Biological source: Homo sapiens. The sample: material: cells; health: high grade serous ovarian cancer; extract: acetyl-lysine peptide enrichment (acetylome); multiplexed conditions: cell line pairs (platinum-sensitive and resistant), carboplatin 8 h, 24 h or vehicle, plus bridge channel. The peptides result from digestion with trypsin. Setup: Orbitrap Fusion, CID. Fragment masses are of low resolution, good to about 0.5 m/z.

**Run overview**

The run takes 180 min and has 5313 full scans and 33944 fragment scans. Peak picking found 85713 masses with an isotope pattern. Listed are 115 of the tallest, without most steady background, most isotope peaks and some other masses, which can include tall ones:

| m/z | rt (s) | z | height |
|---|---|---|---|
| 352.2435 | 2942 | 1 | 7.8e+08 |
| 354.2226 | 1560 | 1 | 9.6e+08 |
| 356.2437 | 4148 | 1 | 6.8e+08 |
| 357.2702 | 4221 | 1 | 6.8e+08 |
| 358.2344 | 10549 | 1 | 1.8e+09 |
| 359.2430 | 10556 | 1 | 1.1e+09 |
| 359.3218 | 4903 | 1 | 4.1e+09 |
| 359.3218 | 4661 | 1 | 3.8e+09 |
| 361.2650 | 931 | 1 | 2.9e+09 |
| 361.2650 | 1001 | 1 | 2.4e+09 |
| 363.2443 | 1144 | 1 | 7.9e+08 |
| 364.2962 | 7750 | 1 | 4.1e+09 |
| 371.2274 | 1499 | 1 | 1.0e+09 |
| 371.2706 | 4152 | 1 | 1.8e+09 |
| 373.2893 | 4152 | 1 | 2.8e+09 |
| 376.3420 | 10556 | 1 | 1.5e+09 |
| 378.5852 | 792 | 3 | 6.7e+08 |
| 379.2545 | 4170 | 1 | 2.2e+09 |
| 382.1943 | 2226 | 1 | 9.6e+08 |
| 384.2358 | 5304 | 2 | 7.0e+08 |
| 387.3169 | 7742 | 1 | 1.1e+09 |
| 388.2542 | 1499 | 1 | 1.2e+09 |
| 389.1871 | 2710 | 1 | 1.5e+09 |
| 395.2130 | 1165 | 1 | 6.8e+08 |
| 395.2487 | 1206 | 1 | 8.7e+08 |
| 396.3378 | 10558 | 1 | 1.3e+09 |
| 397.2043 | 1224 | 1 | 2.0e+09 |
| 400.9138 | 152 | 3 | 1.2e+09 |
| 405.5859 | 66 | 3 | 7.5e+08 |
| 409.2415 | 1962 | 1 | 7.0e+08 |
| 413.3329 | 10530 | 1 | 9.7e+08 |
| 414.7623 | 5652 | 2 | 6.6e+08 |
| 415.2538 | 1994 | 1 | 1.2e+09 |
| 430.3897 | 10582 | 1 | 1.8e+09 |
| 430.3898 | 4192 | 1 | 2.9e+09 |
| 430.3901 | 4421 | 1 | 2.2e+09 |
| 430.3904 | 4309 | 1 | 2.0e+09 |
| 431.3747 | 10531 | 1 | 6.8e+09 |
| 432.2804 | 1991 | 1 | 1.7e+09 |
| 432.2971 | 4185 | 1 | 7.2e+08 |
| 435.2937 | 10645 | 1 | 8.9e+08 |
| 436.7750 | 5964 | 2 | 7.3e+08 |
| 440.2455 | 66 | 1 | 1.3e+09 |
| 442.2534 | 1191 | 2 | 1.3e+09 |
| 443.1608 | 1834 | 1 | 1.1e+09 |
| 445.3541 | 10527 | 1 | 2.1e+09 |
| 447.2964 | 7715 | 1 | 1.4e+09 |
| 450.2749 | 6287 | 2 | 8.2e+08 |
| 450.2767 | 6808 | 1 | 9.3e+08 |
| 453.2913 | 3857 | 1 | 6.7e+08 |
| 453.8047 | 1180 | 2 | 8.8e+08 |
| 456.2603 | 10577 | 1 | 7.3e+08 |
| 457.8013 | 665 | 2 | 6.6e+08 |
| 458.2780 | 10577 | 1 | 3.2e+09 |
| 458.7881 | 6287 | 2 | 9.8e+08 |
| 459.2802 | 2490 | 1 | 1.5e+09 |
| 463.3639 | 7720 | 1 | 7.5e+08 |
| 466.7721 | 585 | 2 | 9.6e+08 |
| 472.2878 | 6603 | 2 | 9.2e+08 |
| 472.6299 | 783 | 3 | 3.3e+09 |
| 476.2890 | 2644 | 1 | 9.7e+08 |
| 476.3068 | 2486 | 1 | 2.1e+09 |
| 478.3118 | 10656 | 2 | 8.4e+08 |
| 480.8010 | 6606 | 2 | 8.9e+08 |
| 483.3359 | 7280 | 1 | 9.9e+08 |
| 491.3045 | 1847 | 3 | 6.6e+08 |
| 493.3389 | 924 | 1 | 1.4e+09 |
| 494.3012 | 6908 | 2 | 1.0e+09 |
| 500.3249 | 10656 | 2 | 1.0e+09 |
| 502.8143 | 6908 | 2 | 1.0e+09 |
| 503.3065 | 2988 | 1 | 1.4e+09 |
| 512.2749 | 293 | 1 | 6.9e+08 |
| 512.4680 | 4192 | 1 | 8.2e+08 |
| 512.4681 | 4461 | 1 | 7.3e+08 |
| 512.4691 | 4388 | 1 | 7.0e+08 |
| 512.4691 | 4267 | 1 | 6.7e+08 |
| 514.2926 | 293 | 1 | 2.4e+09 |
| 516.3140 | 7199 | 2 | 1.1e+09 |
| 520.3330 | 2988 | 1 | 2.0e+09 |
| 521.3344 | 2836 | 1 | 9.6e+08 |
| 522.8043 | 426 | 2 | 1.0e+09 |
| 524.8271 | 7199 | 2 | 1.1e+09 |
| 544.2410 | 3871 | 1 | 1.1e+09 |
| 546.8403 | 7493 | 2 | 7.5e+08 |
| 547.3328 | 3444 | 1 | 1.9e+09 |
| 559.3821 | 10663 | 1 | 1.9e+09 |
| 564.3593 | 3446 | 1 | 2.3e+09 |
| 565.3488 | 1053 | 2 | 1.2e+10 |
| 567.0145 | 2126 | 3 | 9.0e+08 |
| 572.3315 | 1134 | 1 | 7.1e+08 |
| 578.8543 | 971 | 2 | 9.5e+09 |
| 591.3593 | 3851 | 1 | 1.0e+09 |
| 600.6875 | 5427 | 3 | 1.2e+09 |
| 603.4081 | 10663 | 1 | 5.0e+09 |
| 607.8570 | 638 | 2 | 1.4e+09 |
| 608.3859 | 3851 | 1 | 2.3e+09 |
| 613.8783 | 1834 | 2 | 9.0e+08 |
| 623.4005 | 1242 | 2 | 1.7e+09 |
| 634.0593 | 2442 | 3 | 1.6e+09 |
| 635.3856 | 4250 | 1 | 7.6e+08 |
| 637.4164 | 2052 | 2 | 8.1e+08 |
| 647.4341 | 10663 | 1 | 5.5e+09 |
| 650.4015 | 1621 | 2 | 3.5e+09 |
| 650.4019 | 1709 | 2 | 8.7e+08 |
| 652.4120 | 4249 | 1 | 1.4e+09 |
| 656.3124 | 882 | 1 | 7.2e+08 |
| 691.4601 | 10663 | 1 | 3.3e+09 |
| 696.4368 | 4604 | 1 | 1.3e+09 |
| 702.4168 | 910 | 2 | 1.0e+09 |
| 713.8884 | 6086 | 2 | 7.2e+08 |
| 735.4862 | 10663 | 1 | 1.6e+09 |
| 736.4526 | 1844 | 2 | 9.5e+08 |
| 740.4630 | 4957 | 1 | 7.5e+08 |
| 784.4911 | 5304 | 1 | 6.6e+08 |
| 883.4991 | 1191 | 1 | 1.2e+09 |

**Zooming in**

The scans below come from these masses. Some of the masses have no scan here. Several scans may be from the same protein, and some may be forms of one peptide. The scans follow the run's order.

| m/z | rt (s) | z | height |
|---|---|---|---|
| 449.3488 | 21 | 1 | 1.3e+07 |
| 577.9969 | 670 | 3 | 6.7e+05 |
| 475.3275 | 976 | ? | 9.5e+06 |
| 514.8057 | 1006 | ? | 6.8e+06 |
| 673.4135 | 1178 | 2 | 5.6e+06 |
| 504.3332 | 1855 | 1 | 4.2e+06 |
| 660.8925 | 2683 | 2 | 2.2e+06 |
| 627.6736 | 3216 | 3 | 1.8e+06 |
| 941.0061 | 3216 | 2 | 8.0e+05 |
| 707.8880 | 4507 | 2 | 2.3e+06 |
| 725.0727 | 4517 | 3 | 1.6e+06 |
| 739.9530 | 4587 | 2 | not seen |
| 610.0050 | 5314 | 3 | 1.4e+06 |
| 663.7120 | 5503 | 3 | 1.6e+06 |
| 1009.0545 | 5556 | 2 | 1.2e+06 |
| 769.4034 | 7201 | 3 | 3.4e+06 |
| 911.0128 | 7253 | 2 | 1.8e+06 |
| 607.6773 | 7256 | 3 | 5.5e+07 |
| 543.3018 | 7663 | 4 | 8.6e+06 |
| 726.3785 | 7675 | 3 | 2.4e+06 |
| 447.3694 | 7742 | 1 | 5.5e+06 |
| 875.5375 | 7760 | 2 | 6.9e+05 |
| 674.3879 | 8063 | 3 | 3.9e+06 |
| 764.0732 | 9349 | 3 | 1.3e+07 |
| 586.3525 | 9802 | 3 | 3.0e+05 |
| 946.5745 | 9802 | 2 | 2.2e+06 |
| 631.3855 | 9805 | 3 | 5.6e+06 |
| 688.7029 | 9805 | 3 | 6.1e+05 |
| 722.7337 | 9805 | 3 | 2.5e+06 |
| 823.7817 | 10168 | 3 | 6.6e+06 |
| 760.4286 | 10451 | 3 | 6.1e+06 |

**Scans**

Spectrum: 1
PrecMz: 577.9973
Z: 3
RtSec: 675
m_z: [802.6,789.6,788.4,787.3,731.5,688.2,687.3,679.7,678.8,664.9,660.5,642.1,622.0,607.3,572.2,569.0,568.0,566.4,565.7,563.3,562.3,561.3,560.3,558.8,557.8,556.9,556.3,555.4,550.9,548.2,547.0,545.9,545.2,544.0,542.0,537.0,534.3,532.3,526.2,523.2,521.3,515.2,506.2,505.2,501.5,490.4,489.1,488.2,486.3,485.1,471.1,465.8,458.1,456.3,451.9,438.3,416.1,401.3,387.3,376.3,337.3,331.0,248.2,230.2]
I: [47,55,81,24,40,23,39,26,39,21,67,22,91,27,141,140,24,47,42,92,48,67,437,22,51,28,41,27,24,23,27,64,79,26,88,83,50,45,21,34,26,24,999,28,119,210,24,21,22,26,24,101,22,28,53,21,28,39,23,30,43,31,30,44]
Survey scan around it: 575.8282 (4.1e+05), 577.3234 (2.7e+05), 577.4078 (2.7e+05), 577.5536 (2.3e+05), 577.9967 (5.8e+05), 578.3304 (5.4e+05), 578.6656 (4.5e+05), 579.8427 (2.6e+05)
What it could be:
  [+229.1629]-RGTEQEAAK[+42.0106]NK[+229.1629], probability 99%
Annotated peaks:
* 376.3 = y1
* 465.8 = b6(2+)
* 490.4 = y2
* 501.5 = b7(2+)
* 537.0 = b8(2+)
* 572.2 = p-18(3+)
* 622.0 = b9(2+)
* 660.5 = y3
* 731.5 = y4
* 802.6 = y5

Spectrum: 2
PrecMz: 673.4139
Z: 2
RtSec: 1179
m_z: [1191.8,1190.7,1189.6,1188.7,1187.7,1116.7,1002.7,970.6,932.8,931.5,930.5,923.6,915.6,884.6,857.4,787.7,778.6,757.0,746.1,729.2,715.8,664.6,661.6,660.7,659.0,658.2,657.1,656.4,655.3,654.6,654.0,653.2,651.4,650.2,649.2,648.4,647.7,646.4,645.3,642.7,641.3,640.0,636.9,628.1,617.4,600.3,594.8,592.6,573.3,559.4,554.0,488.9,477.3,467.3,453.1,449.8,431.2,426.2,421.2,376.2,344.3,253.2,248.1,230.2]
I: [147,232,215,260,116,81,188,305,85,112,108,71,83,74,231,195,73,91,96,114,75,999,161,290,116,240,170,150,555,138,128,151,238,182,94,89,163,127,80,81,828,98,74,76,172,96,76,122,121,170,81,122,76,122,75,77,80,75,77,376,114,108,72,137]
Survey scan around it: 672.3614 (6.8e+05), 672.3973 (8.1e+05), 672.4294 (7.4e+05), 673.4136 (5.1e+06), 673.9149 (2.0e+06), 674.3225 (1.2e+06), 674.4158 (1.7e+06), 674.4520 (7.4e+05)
What it could be:
  [+229.1629]-NSQK[+42.0106]QIK[+229.1629], probability 99%
Annotated peaks:
* 344.3 = b1
* 376.2 = y1
* 431.2 = b2
* 559.4 = b3
* 600.3 = y3-17
* 617.4 = y3
* 664.6 = p-18(2+)
* 787.7 = y4
* 857.4 = b5
* 915.6 = y5
* 970.6 = b6
* 1002.7 = y6

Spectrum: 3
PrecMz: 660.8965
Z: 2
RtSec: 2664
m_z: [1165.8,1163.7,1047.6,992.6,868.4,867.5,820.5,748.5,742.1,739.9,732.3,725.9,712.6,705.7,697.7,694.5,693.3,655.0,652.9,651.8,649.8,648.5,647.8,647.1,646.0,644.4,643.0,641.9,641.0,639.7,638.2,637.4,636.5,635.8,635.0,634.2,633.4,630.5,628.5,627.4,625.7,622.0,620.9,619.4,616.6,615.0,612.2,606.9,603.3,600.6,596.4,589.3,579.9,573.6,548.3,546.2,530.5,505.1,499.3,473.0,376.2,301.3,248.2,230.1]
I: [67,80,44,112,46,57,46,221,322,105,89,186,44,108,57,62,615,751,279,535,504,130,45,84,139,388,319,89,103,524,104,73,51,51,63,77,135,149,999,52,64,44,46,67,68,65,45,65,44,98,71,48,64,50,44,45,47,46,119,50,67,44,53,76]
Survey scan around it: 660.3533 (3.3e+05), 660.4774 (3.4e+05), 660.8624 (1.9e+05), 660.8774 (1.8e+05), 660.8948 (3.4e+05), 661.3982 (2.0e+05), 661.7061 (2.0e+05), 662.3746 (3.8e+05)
What it could be:
  [+229.1629]-VGLEPPPGK[+42.0106]R, probability 95%
Annotated peaks:
* 301.3 = a1
* 499.3 = y4 or b3
* 596.4 = y5
* 628.5 = b4
* 651.8 = p-18(2+)
* 693.3 = y6
* 694.5 = y6 M+1
* 992.6 = y9

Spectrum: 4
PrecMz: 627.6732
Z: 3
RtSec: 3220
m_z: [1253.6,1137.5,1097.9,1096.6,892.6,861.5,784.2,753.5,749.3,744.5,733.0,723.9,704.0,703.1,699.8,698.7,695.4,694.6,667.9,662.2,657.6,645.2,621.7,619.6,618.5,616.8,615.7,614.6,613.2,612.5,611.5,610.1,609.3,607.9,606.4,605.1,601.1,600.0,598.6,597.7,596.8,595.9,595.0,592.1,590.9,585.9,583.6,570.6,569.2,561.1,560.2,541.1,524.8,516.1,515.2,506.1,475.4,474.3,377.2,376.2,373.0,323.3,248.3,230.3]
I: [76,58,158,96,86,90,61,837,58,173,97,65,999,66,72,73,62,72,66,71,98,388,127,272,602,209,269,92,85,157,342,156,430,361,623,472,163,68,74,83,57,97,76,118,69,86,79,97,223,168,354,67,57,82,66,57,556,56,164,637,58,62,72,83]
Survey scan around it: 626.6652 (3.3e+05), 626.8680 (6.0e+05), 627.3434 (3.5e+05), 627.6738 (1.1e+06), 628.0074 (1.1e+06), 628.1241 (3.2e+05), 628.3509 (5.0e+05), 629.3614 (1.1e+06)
What it could be:
  [+229.1629]-MDETDASSAVK[+42.0106]VK[+229.1629], probability 99%
Annotated peaks:
* 323.3 = y3(2+)
* 376.2 = y1
* 377.2 = y1 M+1
* 475.4 = y2
* 524.8 = b8-18(2+)
* 560.2 = b9-18(2+)
* 569.2 = b9(2+)
* 605.1 = b3
* 618.5 = b10(2+)
* 621.7 = p-18(3+)
* 645.2 = y3
* 744.5 = y4
* 753.5 = b12(2+)
* 1137.5 = b9

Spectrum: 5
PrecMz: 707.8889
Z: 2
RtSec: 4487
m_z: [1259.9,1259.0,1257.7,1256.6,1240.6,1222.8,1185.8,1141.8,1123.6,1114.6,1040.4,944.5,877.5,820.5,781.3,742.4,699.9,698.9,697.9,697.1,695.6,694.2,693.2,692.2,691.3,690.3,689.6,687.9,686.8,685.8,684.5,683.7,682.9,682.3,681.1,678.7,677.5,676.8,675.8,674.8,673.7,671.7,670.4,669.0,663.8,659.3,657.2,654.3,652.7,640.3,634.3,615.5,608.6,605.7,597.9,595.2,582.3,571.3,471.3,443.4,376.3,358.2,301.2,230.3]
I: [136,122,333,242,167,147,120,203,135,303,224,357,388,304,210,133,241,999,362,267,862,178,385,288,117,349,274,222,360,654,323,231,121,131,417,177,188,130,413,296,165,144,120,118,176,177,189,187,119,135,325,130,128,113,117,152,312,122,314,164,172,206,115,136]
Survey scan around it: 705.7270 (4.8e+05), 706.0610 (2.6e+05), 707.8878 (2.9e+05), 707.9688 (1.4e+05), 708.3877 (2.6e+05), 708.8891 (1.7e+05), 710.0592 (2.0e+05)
What it could be:
  [+229.1629]-AGLYWGYTVR, probability 99%
Annotated peaks:
* 301.2 = b1
* 358.2 = b2 or y3-17
* 443.4 = a3
* 471.3 = b3
* 634.3 = b4
* 698.9 = p-18(2+)
* 781.3 = y6
* 820.5 = b5
* 877.5 = b6
* 944.5 = y7
* 1040.4 = b7 or y8-17
* 1114.6 = y9
* 1123.6 = b8-18
* 1240.6 = b9

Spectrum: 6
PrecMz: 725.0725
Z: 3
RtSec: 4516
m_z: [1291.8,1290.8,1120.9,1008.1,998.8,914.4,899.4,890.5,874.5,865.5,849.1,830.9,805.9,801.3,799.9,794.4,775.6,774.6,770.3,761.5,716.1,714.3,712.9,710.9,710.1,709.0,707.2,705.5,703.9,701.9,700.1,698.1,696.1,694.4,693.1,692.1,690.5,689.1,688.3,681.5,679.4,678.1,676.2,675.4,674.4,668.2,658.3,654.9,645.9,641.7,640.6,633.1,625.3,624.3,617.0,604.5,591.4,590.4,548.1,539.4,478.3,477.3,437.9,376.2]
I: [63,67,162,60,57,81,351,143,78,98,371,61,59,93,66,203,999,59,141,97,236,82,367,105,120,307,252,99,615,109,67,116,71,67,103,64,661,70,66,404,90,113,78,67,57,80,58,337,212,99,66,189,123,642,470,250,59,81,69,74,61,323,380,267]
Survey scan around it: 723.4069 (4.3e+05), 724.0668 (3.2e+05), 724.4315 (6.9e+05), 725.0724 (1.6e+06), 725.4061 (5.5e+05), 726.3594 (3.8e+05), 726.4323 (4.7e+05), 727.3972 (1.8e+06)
What it could be:
  [+229.1629]-RANSTDYGLTAAVFTK[+229.1629], probability 99%
Annotated peaks:
* 376.2 = y1
* 437.9 = b6(2+)
* 477.3 = y2
* 478.3 = y2 M+1
* 604.5 = b9(2+)
* 624.3 = y3
* 625.3 = y3 M+1
* 645.9 = b10-18(2+)
* 654.9 = b10(2+)
* 658.3 = b4
* 681.5 = b11-18(2+)
* 690.5 = b11(2+)
* 705.5 = y4-18
* 775.6 = b13(2+)
* 794.4 = y5
* 849.1 = b14(2+)
* 865.5 = y6
* 874.5 = b6
* 890.5 = b15-18(2+)
* 899.4 = b15(2+)

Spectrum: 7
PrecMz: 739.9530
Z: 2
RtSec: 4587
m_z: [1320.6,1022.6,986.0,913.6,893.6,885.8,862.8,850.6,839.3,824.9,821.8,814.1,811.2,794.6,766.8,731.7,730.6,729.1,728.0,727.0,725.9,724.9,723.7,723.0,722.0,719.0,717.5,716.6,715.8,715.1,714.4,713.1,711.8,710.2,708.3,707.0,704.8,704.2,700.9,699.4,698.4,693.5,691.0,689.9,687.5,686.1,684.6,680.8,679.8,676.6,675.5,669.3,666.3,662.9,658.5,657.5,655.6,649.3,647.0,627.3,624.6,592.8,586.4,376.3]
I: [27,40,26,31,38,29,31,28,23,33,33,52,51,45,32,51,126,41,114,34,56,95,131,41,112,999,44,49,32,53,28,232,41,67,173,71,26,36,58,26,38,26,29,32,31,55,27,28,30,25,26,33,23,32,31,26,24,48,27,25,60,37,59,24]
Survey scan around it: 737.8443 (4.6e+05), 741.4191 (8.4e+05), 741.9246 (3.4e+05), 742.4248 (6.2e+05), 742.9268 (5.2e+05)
What it could be:
  [+229.1629]-NLEVK[+42.0106]FTK[+229.1629], probability 90%
Annotated peaks:
* 376.3 = y1
* 586.4 = b3
* 624.6 = y3
* 730.6 = p-18(2+)
* 794.6 = y4
* 893.6 = y5
* 1022.6 = y6

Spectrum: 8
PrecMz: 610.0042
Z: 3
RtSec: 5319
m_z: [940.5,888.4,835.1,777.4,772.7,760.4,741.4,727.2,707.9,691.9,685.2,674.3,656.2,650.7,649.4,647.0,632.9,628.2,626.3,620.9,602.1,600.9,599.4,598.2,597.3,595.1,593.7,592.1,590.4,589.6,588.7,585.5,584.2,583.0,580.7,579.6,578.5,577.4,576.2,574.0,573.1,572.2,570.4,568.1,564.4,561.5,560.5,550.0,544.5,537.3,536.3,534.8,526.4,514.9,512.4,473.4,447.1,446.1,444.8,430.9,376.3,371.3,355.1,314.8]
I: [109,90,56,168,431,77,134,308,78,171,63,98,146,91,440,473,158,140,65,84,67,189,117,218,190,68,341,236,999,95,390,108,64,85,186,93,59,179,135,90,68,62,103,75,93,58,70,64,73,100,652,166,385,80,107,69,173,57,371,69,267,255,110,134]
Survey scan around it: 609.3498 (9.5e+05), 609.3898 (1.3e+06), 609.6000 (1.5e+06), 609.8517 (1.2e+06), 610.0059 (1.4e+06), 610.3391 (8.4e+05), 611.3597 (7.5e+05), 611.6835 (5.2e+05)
What it could be:
  [+229.1629]-NFHIFYQIC[+57.0215]K[+229.1629], probability 99%
Annotated peaks:
* 314.8 = b3(2+)
* 371.3 = b4(2+)
* 376.3 = y1
* 444.8 = b5(2+)
* 526.4 = b6(2+)
* 536.3 = y2
* 537.3 = y2 M+1
* 544.5 = y6(2+)
* 590.4 = b7(2+)
* 600.9 = y7(2+)
* 628.2 = b3
* 647.0 = b8(2+)
* 649.4 = y3
* 727.2 = b9(2+)
* 741.4 = b4
* 760.4 = y4-17
* 777.4 = y4
* 888.4 = b5
* 940.5 = y5

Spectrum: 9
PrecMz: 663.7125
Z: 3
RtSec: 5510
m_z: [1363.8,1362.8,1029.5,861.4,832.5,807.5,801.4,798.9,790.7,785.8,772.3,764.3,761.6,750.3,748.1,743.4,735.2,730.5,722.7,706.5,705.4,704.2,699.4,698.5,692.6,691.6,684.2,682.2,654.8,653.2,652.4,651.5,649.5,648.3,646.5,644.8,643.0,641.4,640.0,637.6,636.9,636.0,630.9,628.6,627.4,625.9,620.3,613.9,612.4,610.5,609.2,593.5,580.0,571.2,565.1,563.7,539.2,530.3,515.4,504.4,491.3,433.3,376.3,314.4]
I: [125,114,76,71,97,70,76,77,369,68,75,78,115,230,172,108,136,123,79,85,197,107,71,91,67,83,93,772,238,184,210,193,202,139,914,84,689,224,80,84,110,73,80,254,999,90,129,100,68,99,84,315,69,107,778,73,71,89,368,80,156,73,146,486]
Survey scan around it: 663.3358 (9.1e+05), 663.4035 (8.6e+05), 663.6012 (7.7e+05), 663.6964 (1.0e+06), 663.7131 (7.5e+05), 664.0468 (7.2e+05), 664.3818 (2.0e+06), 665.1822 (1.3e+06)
What it could be:
  [+229.1629]-SGK[+42.0106]WEGLVYAPPGK[+229.1629], probability 99%
Annotated peaks:
* 314.4 = y4(2+)
* 376.3 = y1
* 433.3 = y2
* 515.4 = b7(2+)
* 530.3 = y3
* 565.1 = b8(2+)
* 610.5 = y4-17
* 627.4 = y4
* 628.6 = y4 M+1
* 630.9 = y10(2+)
* 646.5 = b9(2+)
* 682.2 = b10(2+)
* 698.5 = y5
* 730.5 = b4 or b11(2+)
* 807.5 = b13(2+)
* 861.4 = y6
* 1029.5 = b7
* 1362.8 = b10

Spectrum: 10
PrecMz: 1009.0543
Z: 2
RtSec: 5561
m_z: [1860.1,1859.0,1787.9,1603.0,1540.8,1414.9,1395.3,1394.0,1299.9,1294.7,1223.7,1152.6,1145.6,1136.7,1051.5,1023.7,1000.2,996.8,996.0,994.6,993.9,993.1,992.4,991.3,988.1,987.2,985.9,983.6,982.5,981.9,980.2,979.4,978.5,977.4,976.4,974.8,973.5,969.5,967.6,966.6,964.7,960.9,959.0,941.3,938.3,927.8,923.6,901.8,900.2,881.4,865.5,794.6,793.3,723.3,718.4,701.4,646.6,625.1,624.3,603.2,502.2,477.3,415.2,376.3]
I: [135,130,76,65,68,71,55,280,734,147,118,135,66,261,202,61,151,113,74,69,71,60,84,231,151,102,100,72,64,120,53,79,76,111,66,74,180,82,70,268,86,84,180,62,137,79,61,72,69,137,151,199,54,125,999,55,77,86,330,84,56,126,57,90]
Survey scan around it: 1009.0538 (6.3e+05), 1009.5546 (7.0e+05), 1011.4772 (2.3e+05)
Relative to scan 6, this peptide measures about 156.10 Da lighter. The peaks in common include that scan's y1, y2, y3, y5 and y6. Moved by the same mass: scan 6's b4 to 502.2 (b3 here), b6 to 718.4 (b5 here).
What it could be:
  [+229.1629]-ANSTDYGLTAAVFTK[+229.1629], probability 99%
Annotated peaks:
* 376.3 = y1
* 415.2 = b2
* 477.3 = y2
* 502.2 = b3
* 603.2 = b4
* 624.3 = y3
* 701.4 = b5-17
* 718.4 = b5
* 723.3 = y4
* 794.6 = y5
* 865.5 = y6
* 881.4 = b6
* 938.3 = b7
* 966.6 = y7
* 967.6 = y7 M+1
* 1000.2 = p-18(2+)
* 1051.5 = b8
* 1136.7 = y9
* 1152.6 = b9
* 1223.7 = b10
* 1294.7 = b11
* 1299.9 = y10
* 1414.9 = y11
* 1540.8 = b13
* 1603.0 = y13

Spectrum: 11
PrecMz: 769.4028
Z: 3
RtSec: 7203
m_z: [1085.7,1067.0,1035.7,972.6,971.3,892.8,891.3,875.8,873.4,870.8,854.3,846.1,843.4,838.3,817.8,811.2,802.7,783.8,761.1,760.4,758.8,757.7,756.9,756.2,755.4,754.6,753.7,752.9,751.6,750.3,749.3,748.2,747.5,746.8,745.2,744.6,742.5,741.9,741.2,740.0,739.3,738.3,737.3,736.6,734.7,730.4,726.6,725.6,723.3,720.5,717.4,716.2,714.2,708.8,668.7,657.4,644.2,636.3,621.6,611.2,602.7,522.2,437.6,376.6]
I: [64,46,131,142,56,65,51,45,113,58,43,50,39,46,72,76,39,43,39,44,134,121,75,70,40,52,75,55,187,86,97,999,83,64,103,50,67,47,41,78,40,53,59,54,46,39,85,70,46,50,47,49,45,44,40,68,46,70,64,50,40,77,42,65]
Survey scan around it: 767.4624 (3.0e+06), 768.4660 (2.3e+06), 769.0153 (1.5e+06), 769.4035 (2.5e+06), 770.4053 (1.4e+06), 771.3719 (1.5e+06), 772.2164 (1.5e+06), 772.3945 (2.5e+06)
What it could be:
  [+229.1629]-LNSLC[+57.0215]M[+15.9949]AWLVDHVYAIR, probability 99%
Annotated peaks:
* 621.6 = y5
* 657.4 = b4
* 745.2 = y12(2+)
* 758.8 = y6
* 873.4 = y7
* 972.6 = y8
* 1035.7 = b7
* 1085.7 = y9

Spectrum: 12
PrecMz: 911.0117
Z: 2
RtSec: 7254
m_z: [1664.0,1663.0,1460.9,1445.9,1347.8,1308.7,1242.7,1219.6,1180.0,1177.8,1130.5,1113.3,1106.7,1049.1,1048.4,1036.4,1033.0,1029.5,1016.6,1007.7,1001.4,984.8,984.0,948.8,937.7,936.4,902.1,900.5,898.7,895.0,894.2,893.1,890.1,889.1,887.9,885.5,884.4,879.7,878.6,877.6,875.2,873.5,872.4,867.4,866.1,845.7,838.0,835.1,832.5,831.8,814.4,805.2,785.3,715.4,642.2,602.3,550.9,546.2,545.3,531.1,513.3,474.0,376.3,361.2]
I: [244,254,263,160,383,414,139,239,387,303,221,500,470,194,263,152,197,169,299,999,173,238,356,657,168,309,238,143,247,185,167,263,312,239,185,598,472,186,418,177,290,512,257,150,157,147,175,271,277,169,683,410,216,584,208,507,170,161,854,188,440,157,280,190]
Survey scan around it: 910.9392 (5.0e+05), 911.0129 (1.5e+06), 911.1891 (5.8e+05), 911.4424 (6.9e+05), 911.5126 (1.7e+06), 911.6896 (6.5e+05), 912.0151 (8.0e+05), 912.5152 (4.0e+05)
What it could be:
  [+229.1629]-MLGALVAMYEHK[+229.1629], probability 99%
Annotated peaks:
* 361.2 = b1
* 376.3 = y1
* 513.3 = y2
* 531.1 = b3
* 602.3 = b4
* 642.2 = y3
* 715.4 = b5
* 805.2 = y4
* 814.4 = b6
* 885.5 = b7
* 902.1 = p-18(2+)
* 936.4 = y5
* 1007.7 = y6
* 1016.6 = b8
* 1106.7 = y7
* 1219.6 = y8
* 1308.7 = b10
* 1347.8 = y10
* 1445.9 = b11
* 1460.9 = y11

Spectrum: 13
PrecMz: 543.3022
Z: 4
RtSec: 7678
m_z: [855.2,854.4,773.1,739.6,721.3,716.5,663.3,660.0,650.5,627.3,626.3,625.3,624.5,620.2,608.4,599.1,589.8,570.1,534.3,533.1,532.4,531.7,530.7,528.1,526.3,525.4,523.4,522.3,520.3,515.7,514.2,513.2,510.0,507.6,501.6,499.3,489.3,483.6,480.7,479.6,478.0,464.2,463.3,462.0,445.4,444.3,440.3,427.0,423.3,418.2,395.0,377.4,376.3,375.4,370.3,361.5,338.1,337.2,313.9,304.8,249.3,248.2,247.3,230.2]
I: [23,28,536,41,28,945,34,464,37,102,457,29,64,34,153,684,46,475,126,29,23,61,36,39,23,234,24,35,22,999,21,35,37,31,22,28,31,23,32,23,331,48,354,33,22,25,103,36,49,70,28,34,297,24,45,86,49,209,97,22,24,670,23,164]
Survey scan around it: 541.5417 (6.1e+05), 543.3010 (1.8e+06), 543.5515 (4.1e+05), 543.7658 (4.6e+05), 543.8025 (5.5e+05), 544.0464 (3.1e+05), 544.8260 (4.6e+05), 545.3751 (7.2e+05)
What it could be:
  [+229.1629]-AHMGMFTELAILYSK[+229.1629], probability 98%
Annotated peaks:
* 313.9 = b4(2+) or y3(2+)
* 376.3 = y1
* 377.4 = y1 M+1
* 463.3 = y2
* 464.2 = y2 M+1
* 608.4 = y3-18 or b4-18
* 626.3 = y3 or b4
* 660.0 = b10(2+)
* 716.5 = b11(2+)
* 773.1 = y11(2+) or b12(2+)

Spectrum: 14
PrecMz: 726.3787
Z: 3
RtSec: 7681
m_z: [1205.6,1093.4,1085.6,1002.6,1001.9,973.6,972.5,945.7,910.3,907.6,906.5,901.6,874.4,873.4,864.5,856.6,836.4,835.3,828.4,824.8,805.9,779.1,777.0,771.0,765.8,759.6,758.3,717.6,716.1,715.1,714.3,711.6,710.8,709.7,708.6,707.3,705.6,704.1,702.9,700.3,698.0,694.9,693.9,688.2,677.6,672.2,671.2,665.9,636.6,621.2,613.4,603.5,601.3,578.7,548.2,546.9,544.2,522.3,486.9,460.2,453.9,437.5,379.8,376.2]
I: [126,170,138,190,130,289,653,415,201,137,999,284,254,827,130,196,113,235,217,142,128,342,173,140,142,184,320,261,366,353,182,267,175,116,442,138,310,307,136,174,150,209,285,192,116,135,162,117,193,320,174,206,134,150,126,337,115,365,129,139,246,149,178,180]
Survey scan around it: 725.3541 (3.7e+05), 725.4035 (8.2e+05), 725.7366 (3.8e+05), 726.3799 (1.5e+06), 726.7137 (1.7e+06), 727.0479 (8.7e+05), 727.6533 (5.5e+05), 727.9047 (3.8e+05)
Relative to scan 11, the neutral mass is about 129.07 Da lighter. Shared peaks include that scan's y5, y6, y7, y8 and y9. Moved by the same mass: scan 11's b7 to 906.5 (b6 here).
What it could be:
  [+229.1629]-NSLC[+57.0215]MAWLVDHVYAIR, probability 99%
Annotated peaks:
* 379.8 = y6(2+)
* 486.9 = y8(2+)
* 522.3 = y4
* 544.2 = b3
* 603.5 = b8(2+)
* 621.2 = y5
* 636.6 = y10(2+)
* 710.8 = b10(2+)
* 758.3 = y6
* 779.1 = b11(2+)
* 828.4 = b12(2+)
* 835.3 = b5
* 836.4 = b5 M+1
* 873.4 = y7
* 874.4 = y7 M+1
* 906.5 = b6
* 907.6 = b6 M+1
* 945.7 = b14(2+)
* 972.5 = y8
* 973.6 = y8 M+1
* 1001.9 = b15(2+)
* 1085.6 = y9
* 1205.6 = b8

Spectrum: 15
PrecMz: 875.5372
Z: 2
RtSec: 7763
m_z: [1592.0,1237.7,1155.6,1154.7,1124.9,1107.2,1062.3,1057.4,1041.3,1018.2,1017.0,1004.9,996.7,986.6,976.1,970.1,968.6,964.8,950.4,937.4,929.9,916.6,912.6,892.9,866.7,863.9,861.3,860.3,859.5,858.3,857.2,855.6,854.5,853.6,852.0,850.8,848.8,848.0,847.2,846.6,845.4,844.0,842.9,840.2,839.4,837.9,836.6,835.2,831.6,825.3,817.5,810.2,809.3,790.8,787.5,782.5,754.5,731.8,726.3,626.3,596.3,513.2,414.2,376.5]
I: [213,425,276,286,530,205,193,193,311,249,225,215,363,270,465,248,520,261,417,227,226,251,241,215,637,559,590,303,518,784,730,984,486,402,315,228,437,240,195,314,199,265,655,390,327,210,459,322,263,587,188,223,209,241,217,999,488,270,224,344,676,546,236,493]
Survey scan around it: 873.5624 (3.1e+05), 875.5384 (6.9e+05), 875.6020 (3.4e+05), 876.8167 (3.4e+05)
What it could be:
  [+229.1629]-ALVLQTIWGYK[+229.1629], probability 99%
Annotated peaks:
* 376.5 = y1
* 414.2 = b2
* 513.2 = b3
* 596.3 = y3
* 626.3 = b4
* 754.5 = b5
* 782.5 = y4
* 855.6 = b6
* 866.7 = p-18(2+)
* 968.6 = b7
* 996.7 = y6
* 1124.9 = y7
* 1154.7 = b8
* 1237.7 = y8

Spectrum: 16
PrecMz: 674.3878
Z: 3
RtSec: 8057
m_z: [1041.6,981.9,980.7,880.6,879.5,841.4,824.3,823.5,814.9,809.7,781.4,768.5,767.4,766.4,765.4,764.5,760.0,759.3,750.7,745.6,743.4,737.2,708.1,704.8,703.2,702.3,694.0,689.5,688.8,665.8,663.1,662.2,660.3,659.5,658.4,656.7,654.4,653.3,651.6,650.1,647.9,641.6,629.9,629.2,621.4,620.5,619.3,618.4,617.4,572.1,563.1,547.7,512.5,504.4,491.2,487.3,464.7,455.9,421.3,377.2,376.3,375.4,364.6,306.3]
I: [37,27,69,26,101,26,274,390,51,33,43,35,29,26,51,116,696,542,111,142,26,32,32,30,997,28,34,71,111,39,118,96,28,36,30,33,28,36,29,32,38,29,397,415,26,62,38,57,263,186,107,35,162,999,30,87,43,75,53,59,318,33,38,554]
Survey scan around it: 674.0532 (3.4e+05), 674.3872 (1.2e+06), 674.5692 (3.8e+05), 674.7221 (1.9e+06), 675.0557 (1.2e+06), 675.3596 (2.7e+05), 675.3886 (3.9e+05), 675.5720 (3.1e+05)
What it could be:
  [+229.1629]-FHVDISLTDFIQK[+229.1629], probability 99%
Annotated peaks:
* 376.3 = y1
* 421.3 = b5(2+)
* 487.3 = y2-17
* 504.4 = y2
* 512.5 = b7-18(2+)
* 563.1 = b8-18(2+)
* 572.1 = b8(2+)
* 617.4 = y3
* 618.4 = y3 M+1
* 629.2 = b9(2+)
* 703.2 = b10(2+)
* 745.6 = y11-18(2+)
* 750.7 = b11-18(2+)
* 759.3 = b11(2+)
* 764.5 = y4
* 765.4 = y4 M+1
* 841.4 = b5
* 879.5 = y5
* 880.6 = y5 M+1
* 1041.6 = b7

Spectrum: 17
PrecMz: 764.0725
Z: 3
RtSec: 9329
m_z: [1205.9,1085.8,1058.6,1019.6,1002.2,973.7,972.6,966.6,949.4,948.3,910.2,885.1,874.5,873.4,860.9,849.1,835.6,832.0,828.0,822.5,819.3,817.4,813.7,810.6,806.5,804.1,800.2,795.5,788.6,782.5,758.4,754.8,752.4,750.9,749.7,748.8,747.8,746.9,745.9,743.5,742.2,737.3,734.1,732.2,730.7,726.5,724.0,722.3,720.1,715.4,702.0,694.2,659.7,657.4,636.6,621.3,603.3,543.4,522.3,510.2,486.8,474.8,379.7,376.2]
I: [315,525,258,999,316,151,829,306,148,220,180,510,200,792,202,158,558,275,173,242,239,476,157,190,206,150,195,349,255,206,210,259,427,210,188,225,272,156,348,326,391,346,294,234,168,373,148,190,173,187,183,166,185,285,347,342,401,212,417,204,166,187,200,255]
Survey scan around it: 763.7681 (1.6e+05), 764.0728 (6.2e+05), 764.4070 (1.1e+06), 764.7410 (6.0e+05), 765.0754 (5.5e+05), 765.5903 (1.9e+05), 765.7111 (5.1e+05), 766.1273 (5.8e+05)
Relative to scan 11, the neutral mass is about 15.99 Da lighter. Shared peaks include that scan's b4, y5, y7, y8 and y9. Shifted by that mass, divided by the ion's charge: that scan's b7 to 1019.6, y12(2+) to 737.3.
What it could be:
  [+229.1629]-LNSLC[+57.0215]MAWLVDHVYAIR, probability 99%
Annotated peaks:
* 379.7 = y6(2+)
* 486.8 = y8(2+)
* 522.3 = y4
* 543.4 = y9(2+)
* 603.3 = b8(2+) or y5-18
* 621.3 = y5
* 636.6 = y10(2+)
* 657.4 = b4
* 659.7 = b9(2+)
* 737.3 = y12(2+)
* 817.4 = b5 or y13(2+)
* 835.6 = b12(2+)
* 873.4 = y7
* 874.5 = y7 M+1
* 885.1 = b13(2+)
* 948.3 = b6
* 949.4 = b6 M+1
* 966.6 = b14(2+)
* 972.6 = y8
* 973.7 = y8 M+1
* 1002.2 = b15(2+)
* 1019.6 = b7
* 1058.6 = b16(2+)
* 1085.8 = y9

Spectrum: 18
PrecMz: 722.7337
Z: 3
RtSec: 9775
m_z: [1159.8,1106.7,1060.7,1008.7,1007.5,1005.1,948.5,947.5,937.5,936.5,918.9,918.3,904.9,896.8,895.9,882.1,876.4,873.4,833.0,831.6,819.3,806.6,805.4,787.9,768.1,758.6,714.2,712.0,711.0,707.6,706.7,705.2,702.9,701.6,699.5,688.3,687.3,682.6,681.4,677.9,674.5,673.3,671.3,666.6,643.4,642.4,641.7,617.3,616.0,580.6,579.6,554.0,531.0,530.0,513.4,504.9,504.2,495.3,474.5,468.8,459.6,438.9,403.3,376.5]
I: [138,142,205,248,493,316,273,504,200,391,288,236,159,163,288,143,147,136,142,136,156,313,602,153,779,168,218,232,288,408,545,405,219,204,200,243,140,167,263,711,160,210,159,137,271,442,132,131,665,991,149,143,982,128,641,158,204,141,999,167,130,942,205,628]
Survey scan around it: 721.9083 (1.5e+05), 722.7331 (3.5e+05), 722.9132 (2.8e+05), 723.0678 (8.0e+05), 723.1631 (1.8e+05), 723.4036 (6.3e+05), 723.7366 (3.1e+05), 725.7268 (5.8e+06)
Compared with scan 12, the neutral mass is about 345.17 Da heavier. The peaks in common include that scan's y1, y2, y3, y4, y5, y6 and y7. Shifted by that mass: that scan's b4 to 947.5 (b7 here), b5 to 1060.7 (b8 here), b6 to 1159.8 (b9 here).
What it could be:
  [+229.1629]-TPFMLGALVAMYEHK[+229.1629], probability 99%
Annotated peaks:
* 376.5 = y1
* 403.3 = y4(2+)
* 468.8 = y5(2+)
* 474.5 = b7(2+)
* 495.3 = y2-18
* 513.4 = y2
* 531.0 = b8(2+)
* 554.0 = y7(2+)
* 580.6 = b9(2+)
* 616.0 = b10(2+)
* 642.4 = y3
* 681.4 = b11(2+)
* 805.4 = y4
* 895.9 = b14(2+)
* 936.5 = y5
* 937.5 = y5 M+1
* 947.5 = b7
* 948.5 = b7 M+1
* 1007.5 = y6
* 1060.7 = b8
* 1106.7 = y7
* 1159.8 = b9

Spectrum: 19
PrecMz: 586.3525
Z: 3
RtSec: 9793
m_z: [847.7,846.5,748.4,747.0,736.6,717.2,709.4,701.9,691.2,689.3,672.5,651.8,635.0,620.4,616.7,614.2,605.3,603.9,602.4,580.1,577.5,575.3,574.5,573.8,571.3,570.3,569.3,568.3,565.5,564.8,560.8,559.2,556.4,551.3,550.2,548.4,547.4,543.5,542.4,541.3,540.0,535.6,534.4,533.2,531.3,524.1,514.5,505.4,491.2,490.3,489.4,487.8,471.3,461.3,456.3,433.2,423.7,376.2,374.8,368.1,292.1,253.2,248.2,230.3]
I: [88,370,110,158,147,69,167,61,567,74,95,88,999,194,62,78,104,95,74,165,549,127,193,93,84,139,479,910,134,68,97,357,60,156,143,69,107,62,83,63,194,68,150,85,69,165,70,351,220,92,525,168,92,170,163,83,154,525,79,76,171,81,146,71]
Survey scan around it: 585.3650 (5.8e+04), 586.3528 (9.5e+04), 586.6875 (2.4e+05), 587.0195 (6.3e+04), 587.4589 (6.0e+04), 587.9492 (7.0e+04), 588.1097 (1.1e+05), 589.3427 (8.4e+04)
What it could be:
  [+229.1629]-IQYLVYQMLK[+229.1629], probability 99%
Annotated peaks:
* 374.8 = y4(2+)
* 376.2 = y1
* 423.7 = b5(2+)
* 456.3 = y5(2+)
* 471.3 = b2
* 489.4 = y2
* 490.3 = y2 M+1
* 505.4 = b6(2+)
* 602.4 = y3-18
* 620.4 = y3
* 635.0 = b8(2+)
* 691.2 = b9(2+)
* 748.4 = y4
* 846.5 = b5

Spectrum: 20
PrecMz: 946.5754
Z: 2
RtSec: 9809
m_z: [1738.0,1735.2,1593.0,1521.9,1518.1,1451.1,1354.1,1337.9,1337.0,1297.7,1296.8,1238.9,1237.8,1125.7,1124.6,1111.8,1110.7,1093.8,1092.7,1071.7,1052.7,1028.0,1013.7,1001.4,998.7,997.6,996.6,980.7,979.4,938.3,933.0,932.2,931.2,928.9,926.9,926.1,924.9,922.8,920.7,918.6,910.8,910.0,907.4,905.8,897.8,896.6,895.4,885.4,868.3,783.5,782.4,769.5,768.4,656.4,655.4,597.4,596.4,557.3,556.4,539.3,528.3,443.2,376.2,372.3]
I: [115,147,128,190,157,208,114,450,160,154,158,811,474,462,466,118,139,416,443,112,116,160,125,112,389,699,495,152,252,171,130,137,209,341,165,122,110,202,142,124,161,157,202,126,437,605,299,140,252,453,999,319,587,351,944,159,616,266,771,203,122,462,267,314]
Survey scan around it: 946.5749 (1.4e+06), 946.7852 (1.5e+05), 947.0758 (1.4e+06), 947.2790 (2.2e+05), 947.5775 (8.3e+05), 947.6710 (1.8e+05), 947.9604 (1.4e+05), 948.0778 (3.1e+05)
Compared with scan 15, the neutral mass is about 142.08 Da heavier. Recurring here: scan 15's y1, y3, y4, y6, y7 and y8. Shifted by that mass: scan 15's b2 to 556.4 (b4 here), b3 to 655.4 (b5 here), b4 to 768.4 (b6 here), b5 to 896.6 (b7 here), b6 to 997.6 (b8 here).
What it could be:
  [+229.1629]-AAALVLQTIWGYK[+229.1629], probability 99%
Annotated peaks:
* 372.3 = b2
* 376.2 = y1
* 443.2 = b3
* 528.3 = a4
* 539.3 = y2
* 556.4 = b4
* 557.3 = b4 M+1
* 596.4 = y3
* 597.4 = y3 M+1
* 655.4 = b5
* 656.4 = b5 M+1
* 768.4 = b6
* 769.5 = b6 M+1
* 782.4 = y4
* 783.5 = y4 M+1
* 895.4 = y5
* 896.6 = b7
* 996.6 = y6
* 997.6 = b8
* 998.7 = b8 M+1
* 1092.7 = b9-18
* 1110.7 = b9
* 1111.8 = b9 M+1
* 1124.6 = y7
* 1237.8 = y8
* 1296.8 = b10
* 1297.7 = b10 M+1

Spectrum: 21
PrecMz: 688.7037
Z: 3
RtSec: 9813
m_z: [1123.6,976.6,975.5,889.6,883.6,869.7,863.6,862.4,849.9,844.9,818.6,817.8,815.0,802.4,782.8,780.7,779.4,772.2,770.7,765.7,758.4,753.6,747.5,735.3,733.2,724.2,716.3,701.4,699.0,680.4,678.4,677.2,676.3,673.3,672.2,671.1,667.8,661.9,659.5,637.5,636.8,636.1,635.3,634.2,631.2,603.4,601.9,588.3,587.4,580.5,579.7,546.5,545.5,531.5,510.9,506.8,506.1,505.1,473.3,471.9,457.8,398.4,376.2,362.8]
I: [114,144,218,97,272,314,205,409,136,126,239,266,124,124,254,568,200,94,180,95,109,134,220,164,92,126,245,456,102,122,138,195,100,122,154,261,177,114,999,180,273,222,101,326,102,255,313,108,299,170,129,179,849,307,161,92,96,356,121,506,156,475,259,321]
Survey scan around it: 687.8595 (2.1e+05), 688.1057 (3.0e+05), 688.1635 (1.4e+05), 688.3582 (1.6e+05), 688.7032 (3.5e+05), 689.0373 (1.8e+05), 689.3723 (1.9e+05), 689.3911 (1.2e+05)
What it could be:
  [+229.1629]-PFLHAFFIDLEGC[+57.0215]IR, probability 99%
Annotated peaks:
* 362.8 = b4(2+)
* 398.4 = b5(2+)
* 471.9 = b6(2+)
* 505.1 = y4
* 506.1 = y4 M+1
* 545.5 = b7(2+)
* 587.4 = b3
* 588.3 = b3 M+1
* 601.9 = b8(2+)
* 634.2 = y5
* 659.5 = b9(2+)
* 671.1 = y11(2+)
* 747.5 = y6
* 780.7 = b11(2+)
* 862.4 = y7
* 863.6 = y7 M+1
* 869.7 = y14(2+)
* 975.5 = y8
* 976.6 = y8 M+1

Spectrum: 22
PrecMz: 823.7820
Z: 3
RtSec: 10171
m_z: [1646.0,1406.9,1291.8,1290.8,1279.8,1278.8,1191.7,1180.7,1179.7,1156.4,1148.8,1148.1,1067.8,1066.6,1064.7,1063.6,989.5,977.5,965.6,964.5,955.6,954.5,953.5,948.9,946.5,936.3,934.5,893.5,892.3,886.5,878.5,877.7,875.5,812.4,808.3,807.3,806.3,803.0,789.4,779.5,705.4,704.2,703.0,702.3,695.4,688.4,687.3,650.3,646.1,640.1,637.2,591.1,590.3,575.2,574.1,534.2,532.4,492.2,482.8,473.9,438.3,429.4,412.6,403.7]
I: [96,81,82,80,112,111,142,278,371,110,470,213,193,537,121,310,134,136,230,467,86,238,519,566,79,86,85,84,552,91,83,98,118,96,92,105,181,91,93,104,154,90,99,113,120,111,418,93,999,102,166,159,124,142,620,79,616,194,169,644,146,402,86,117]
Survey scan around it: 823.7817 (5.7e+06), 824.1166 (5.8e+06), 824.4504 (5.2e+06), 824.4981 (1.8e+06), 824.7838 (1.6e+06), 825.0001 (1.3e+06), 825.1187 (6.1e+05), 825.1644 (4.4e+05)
What it could be:
  [+229.1629]-FDVNTSAVQVLIEHIGNLDR, probability 99%
Annotated peaks:
* 412.6 = y7(2+)
* 482.8 = b7(2+)
* 492.2 = b2
* 532.4 = b8(2+)
* 534.2 = y9(2+)
* 574.1 = y5
* 575.2 = y5 M+1
* 590.3 = y10(2+)
* 640.1 = y11(2+)
* 646.1 = b10(2+)
* 687.3 = y6
* 688.4 = y6 M+1
* 702.3 = b11(2+)
* 705.4 = b4
* 789.4 = b5-17 or y14(2+)
* 806.3 = b5
* 807.3 = b5 M+1
* 875.5 = b6-18
* 892.3 = b14(2+)
* 893.5 = b6
* 946.5 = b7-18
* 948.9 = b15(2+)
* 953.5 = y8
* 954.5 = y8 M+1
* 964.5 = b7
* 965.6 = b7 M+1
* 977.5 = b16(2+)
* 989.5 = y18(2+)
* 1063.6 = b8
* 1064.7 = b8 M+1
* 1066.6 = y9
* 1067.8 = y9 M+1
* 1148.1 = b19(2+)
* 1179.7 = y10
* 1180.7 = y10 M+1
* 1191.7 = b9
* 1278.8 = y11

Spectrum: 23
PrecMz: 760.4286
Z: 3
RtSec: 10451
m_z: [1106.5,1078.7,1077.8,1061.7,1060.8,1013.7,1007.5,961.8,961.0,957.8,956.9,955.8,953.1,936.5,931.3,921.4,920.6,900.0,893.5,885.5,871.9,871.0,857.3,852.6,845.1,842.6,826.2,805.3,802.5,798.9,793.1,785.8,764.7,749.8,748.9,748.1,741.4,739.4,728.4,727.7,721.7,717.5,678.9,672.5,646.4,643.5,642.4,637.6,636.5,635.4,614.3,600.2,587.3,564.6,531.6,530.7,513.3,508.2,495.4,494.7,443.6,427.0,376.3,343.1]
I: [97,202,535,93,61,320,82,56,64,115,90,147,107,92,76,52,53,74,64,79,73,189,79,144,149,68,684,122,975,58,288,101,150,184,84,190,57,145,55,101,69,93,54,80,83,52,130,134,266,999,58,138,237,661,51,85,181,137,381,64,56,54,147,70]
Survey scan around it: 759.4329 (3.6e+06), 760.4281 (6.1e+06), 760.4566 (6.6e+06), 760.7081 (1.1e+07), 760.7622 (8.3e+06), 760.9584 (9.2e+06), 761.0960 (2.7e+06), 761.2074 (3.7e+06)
Against scan 18, the neutral mass is about 113.08 Da heavier. Recurring here: scan 18's y1, y2, y3, y4, y5, y6 and y7. Shifted by that mass, divided by the ion's charge: scan 18's b7 to 1060.8 (b8 here), b7(2+) to 530.7 (b8(2+) here), b8(2+) to 587.3 (b9(2+) here), b10(2+) to 672.5 (b11(2+) here).
What it could be:
  [+229.1629]-LTPFMLGALVAMYEHK[+229.1629], probability 90%
Annotated peaks:
* 343.1 = b1
* 376.3 = y1
* 495.4 = y2-18 or b7(2+)
* 513.3 = y2
* 530.7 = b8(2+)
* 587.3 = b9(2+)
* 642.4 = y3
* 643.5 = y3 M+1
* 672.5 = b11(2+)
* 805.3 = y4
* 936.5 = y5
* 1007.5 = y6
* 1060.8 = b8
* 1106.5 = y7

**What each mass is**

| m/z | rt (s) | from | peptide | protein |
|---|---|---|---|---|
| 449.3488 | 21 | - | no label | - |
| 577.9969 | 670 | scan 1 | [+229.1629]-RGTEQEAAK[+42.0106]NK[+229.1629] | THRAP3 |
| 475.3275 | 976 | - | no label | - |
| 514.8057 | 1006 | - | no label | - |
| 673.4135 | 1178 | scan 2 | [+229.1629]-NSQK[+42.0106]QIK[+229.1629] | KIAA1143 |
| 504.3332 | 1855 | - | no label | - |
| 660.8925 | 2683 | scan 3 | [+229.1629]-VGLEPPPGK[+42.0106]R | NTPCR |
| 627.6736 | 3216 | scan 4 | [+229.1629]-MDETDASSAVK[+42.0106]VK[+229.1629] | TARDBP |
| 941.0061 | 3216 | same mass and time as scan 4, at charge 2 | [+229.1629]-MDETDASSAVK[+42.0106]VK[+229.1629] | TARDBP |
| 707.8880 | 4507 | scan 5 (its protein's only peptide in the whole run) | [+229.1629]-AGLYWGYTVR | SPOUT1 (rests on one peptide) |
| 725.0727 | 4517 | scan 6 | [+229.1629]-RANSTDYGLTAAVFTK[+229.1629] | ALDH1A3 |
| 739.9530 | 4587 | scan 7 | [+229.1629]-NLEVK[+42.0106]FTK[+229.1629] | ALDH1A3 |
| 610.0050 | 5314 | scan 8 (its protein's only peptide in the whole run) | [+229.1629]-NFHIFYQIC[+57.0215]K[+229.1629] | MYO19 (rests on one peptide) |
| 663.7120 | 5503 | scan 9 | [+229.1629]-SGK[+42.0106]WEGLVYAPPGK[+229.1629] | THRAP3 |
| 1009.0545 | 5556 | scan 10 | [+229.1629]-ANSTDYGLTAAVFTK[+229.1629] | ALDH1A3 |
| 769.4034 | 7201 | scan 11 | [+229.1629]-LNSLC[+57.0215]M[+15.9949]AWLVDHVYAIR | PPP2R1A (or a close relative) |
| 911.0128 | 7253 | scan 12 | [+229.1629]-MLGALVAMYEHK[+229.1629] | GPI |
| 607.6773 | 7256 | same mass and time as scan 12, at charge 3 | [+229.1629]-MLGALVAMYEHK[+229.1629] | GPI |
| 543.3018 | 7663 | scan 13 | [+229.1629]-AHMGMFTELAILYSK[+229.1629] | CLTC (or a close relative) |
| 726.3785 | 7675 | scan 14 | [+229.1629]-NSLC[+57.0215]MAWLVDHVYAIR | PPP2R1A (or a close relative) |
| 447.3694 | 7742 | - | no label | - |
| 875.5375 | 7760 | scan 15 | [+229.1629]-ALVLQTIWGYK[+229.1629] | CTNND1 |
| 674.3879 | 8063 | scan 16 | [+229.1629]-FHVDISLTDFIQK[+229.1629] | KARS1 |
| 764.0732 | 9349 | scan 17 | [+229.1629]-LNSLC[+57.0215]MAWLVDHVYAIR | PPP2R1A (or a close relative) |
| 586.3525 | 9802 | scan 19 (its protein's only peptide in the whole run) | [+229.1629]-IQYLVYQMLK[+229.1629] | MAPK13 (rests on one peptide) |
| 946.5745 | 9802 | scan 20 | [+229.1629]-AAALVLQTIWGYK[+229.1629] | CTNND1 |
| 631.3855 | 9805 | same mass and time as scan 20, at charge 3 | [+229.1629]-AAALVLQTIWGYK[+229.1629] | CTNND1 |
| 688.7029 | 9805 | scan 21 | [+229.1629]-PFLHAFFIDLEGC[+57.0215]IR | ALDH1A3 |
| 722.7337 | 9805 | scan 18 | [+229.1629]-TPFMLGALVAMYEHK[+229.1629] | GPI |
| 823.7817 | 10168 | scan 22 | [+229.1629]-FDVNTSAVQVLIEHIGNLDR | CLTC |
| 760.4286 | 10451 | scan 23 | [+229.1629]-LTPFMLGALVAMYEHK[+229.1629] | GPI |

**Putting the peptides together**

- Scans 1 and 9: 2 peptides of Thyroid hormone receptor-associated protein 3 (THRAP3, Q9Y2W1). These scans cover residues 468-481 and 660-670 of its 955 residues.
- Scans 6, 7, 10 and 21: 4 peptides of Retinaldehyde dehydrogenase 3 (ALDH1A3, P47895). These scans cover residues 26-33, 125-139 and 431-446 of its 512 residues.
- Scans 11, 14 and 17: 2 peptides of Serine/threonine-protein phosphatase 2A 65 kDa regulatory subunit A alpha isoform (PPP2R1A, P30153). These scans cover residues 443-459 of its 589 residues. Each could also come from a close relative.
- Scans 12, 18 and 23: 3 peptides of Glucose-6-phosphate isomerase (GPI, P06744). These scans cover residues 482-497 of its 558 residues.
- Scans 13 and 22: 2 peptides of Clathrin heavy chain 1 (CLTC, Q00610). These scans cover residues 1075-1094 and 1312-1326 of its 1675 residues. 1 of the peptides could also come from a close relative.
- Scans 15 and 20: 2 peptides of Catenin delta-1 (CTNND1, O60716). These scans cover residues 821-833 of its 968 residues.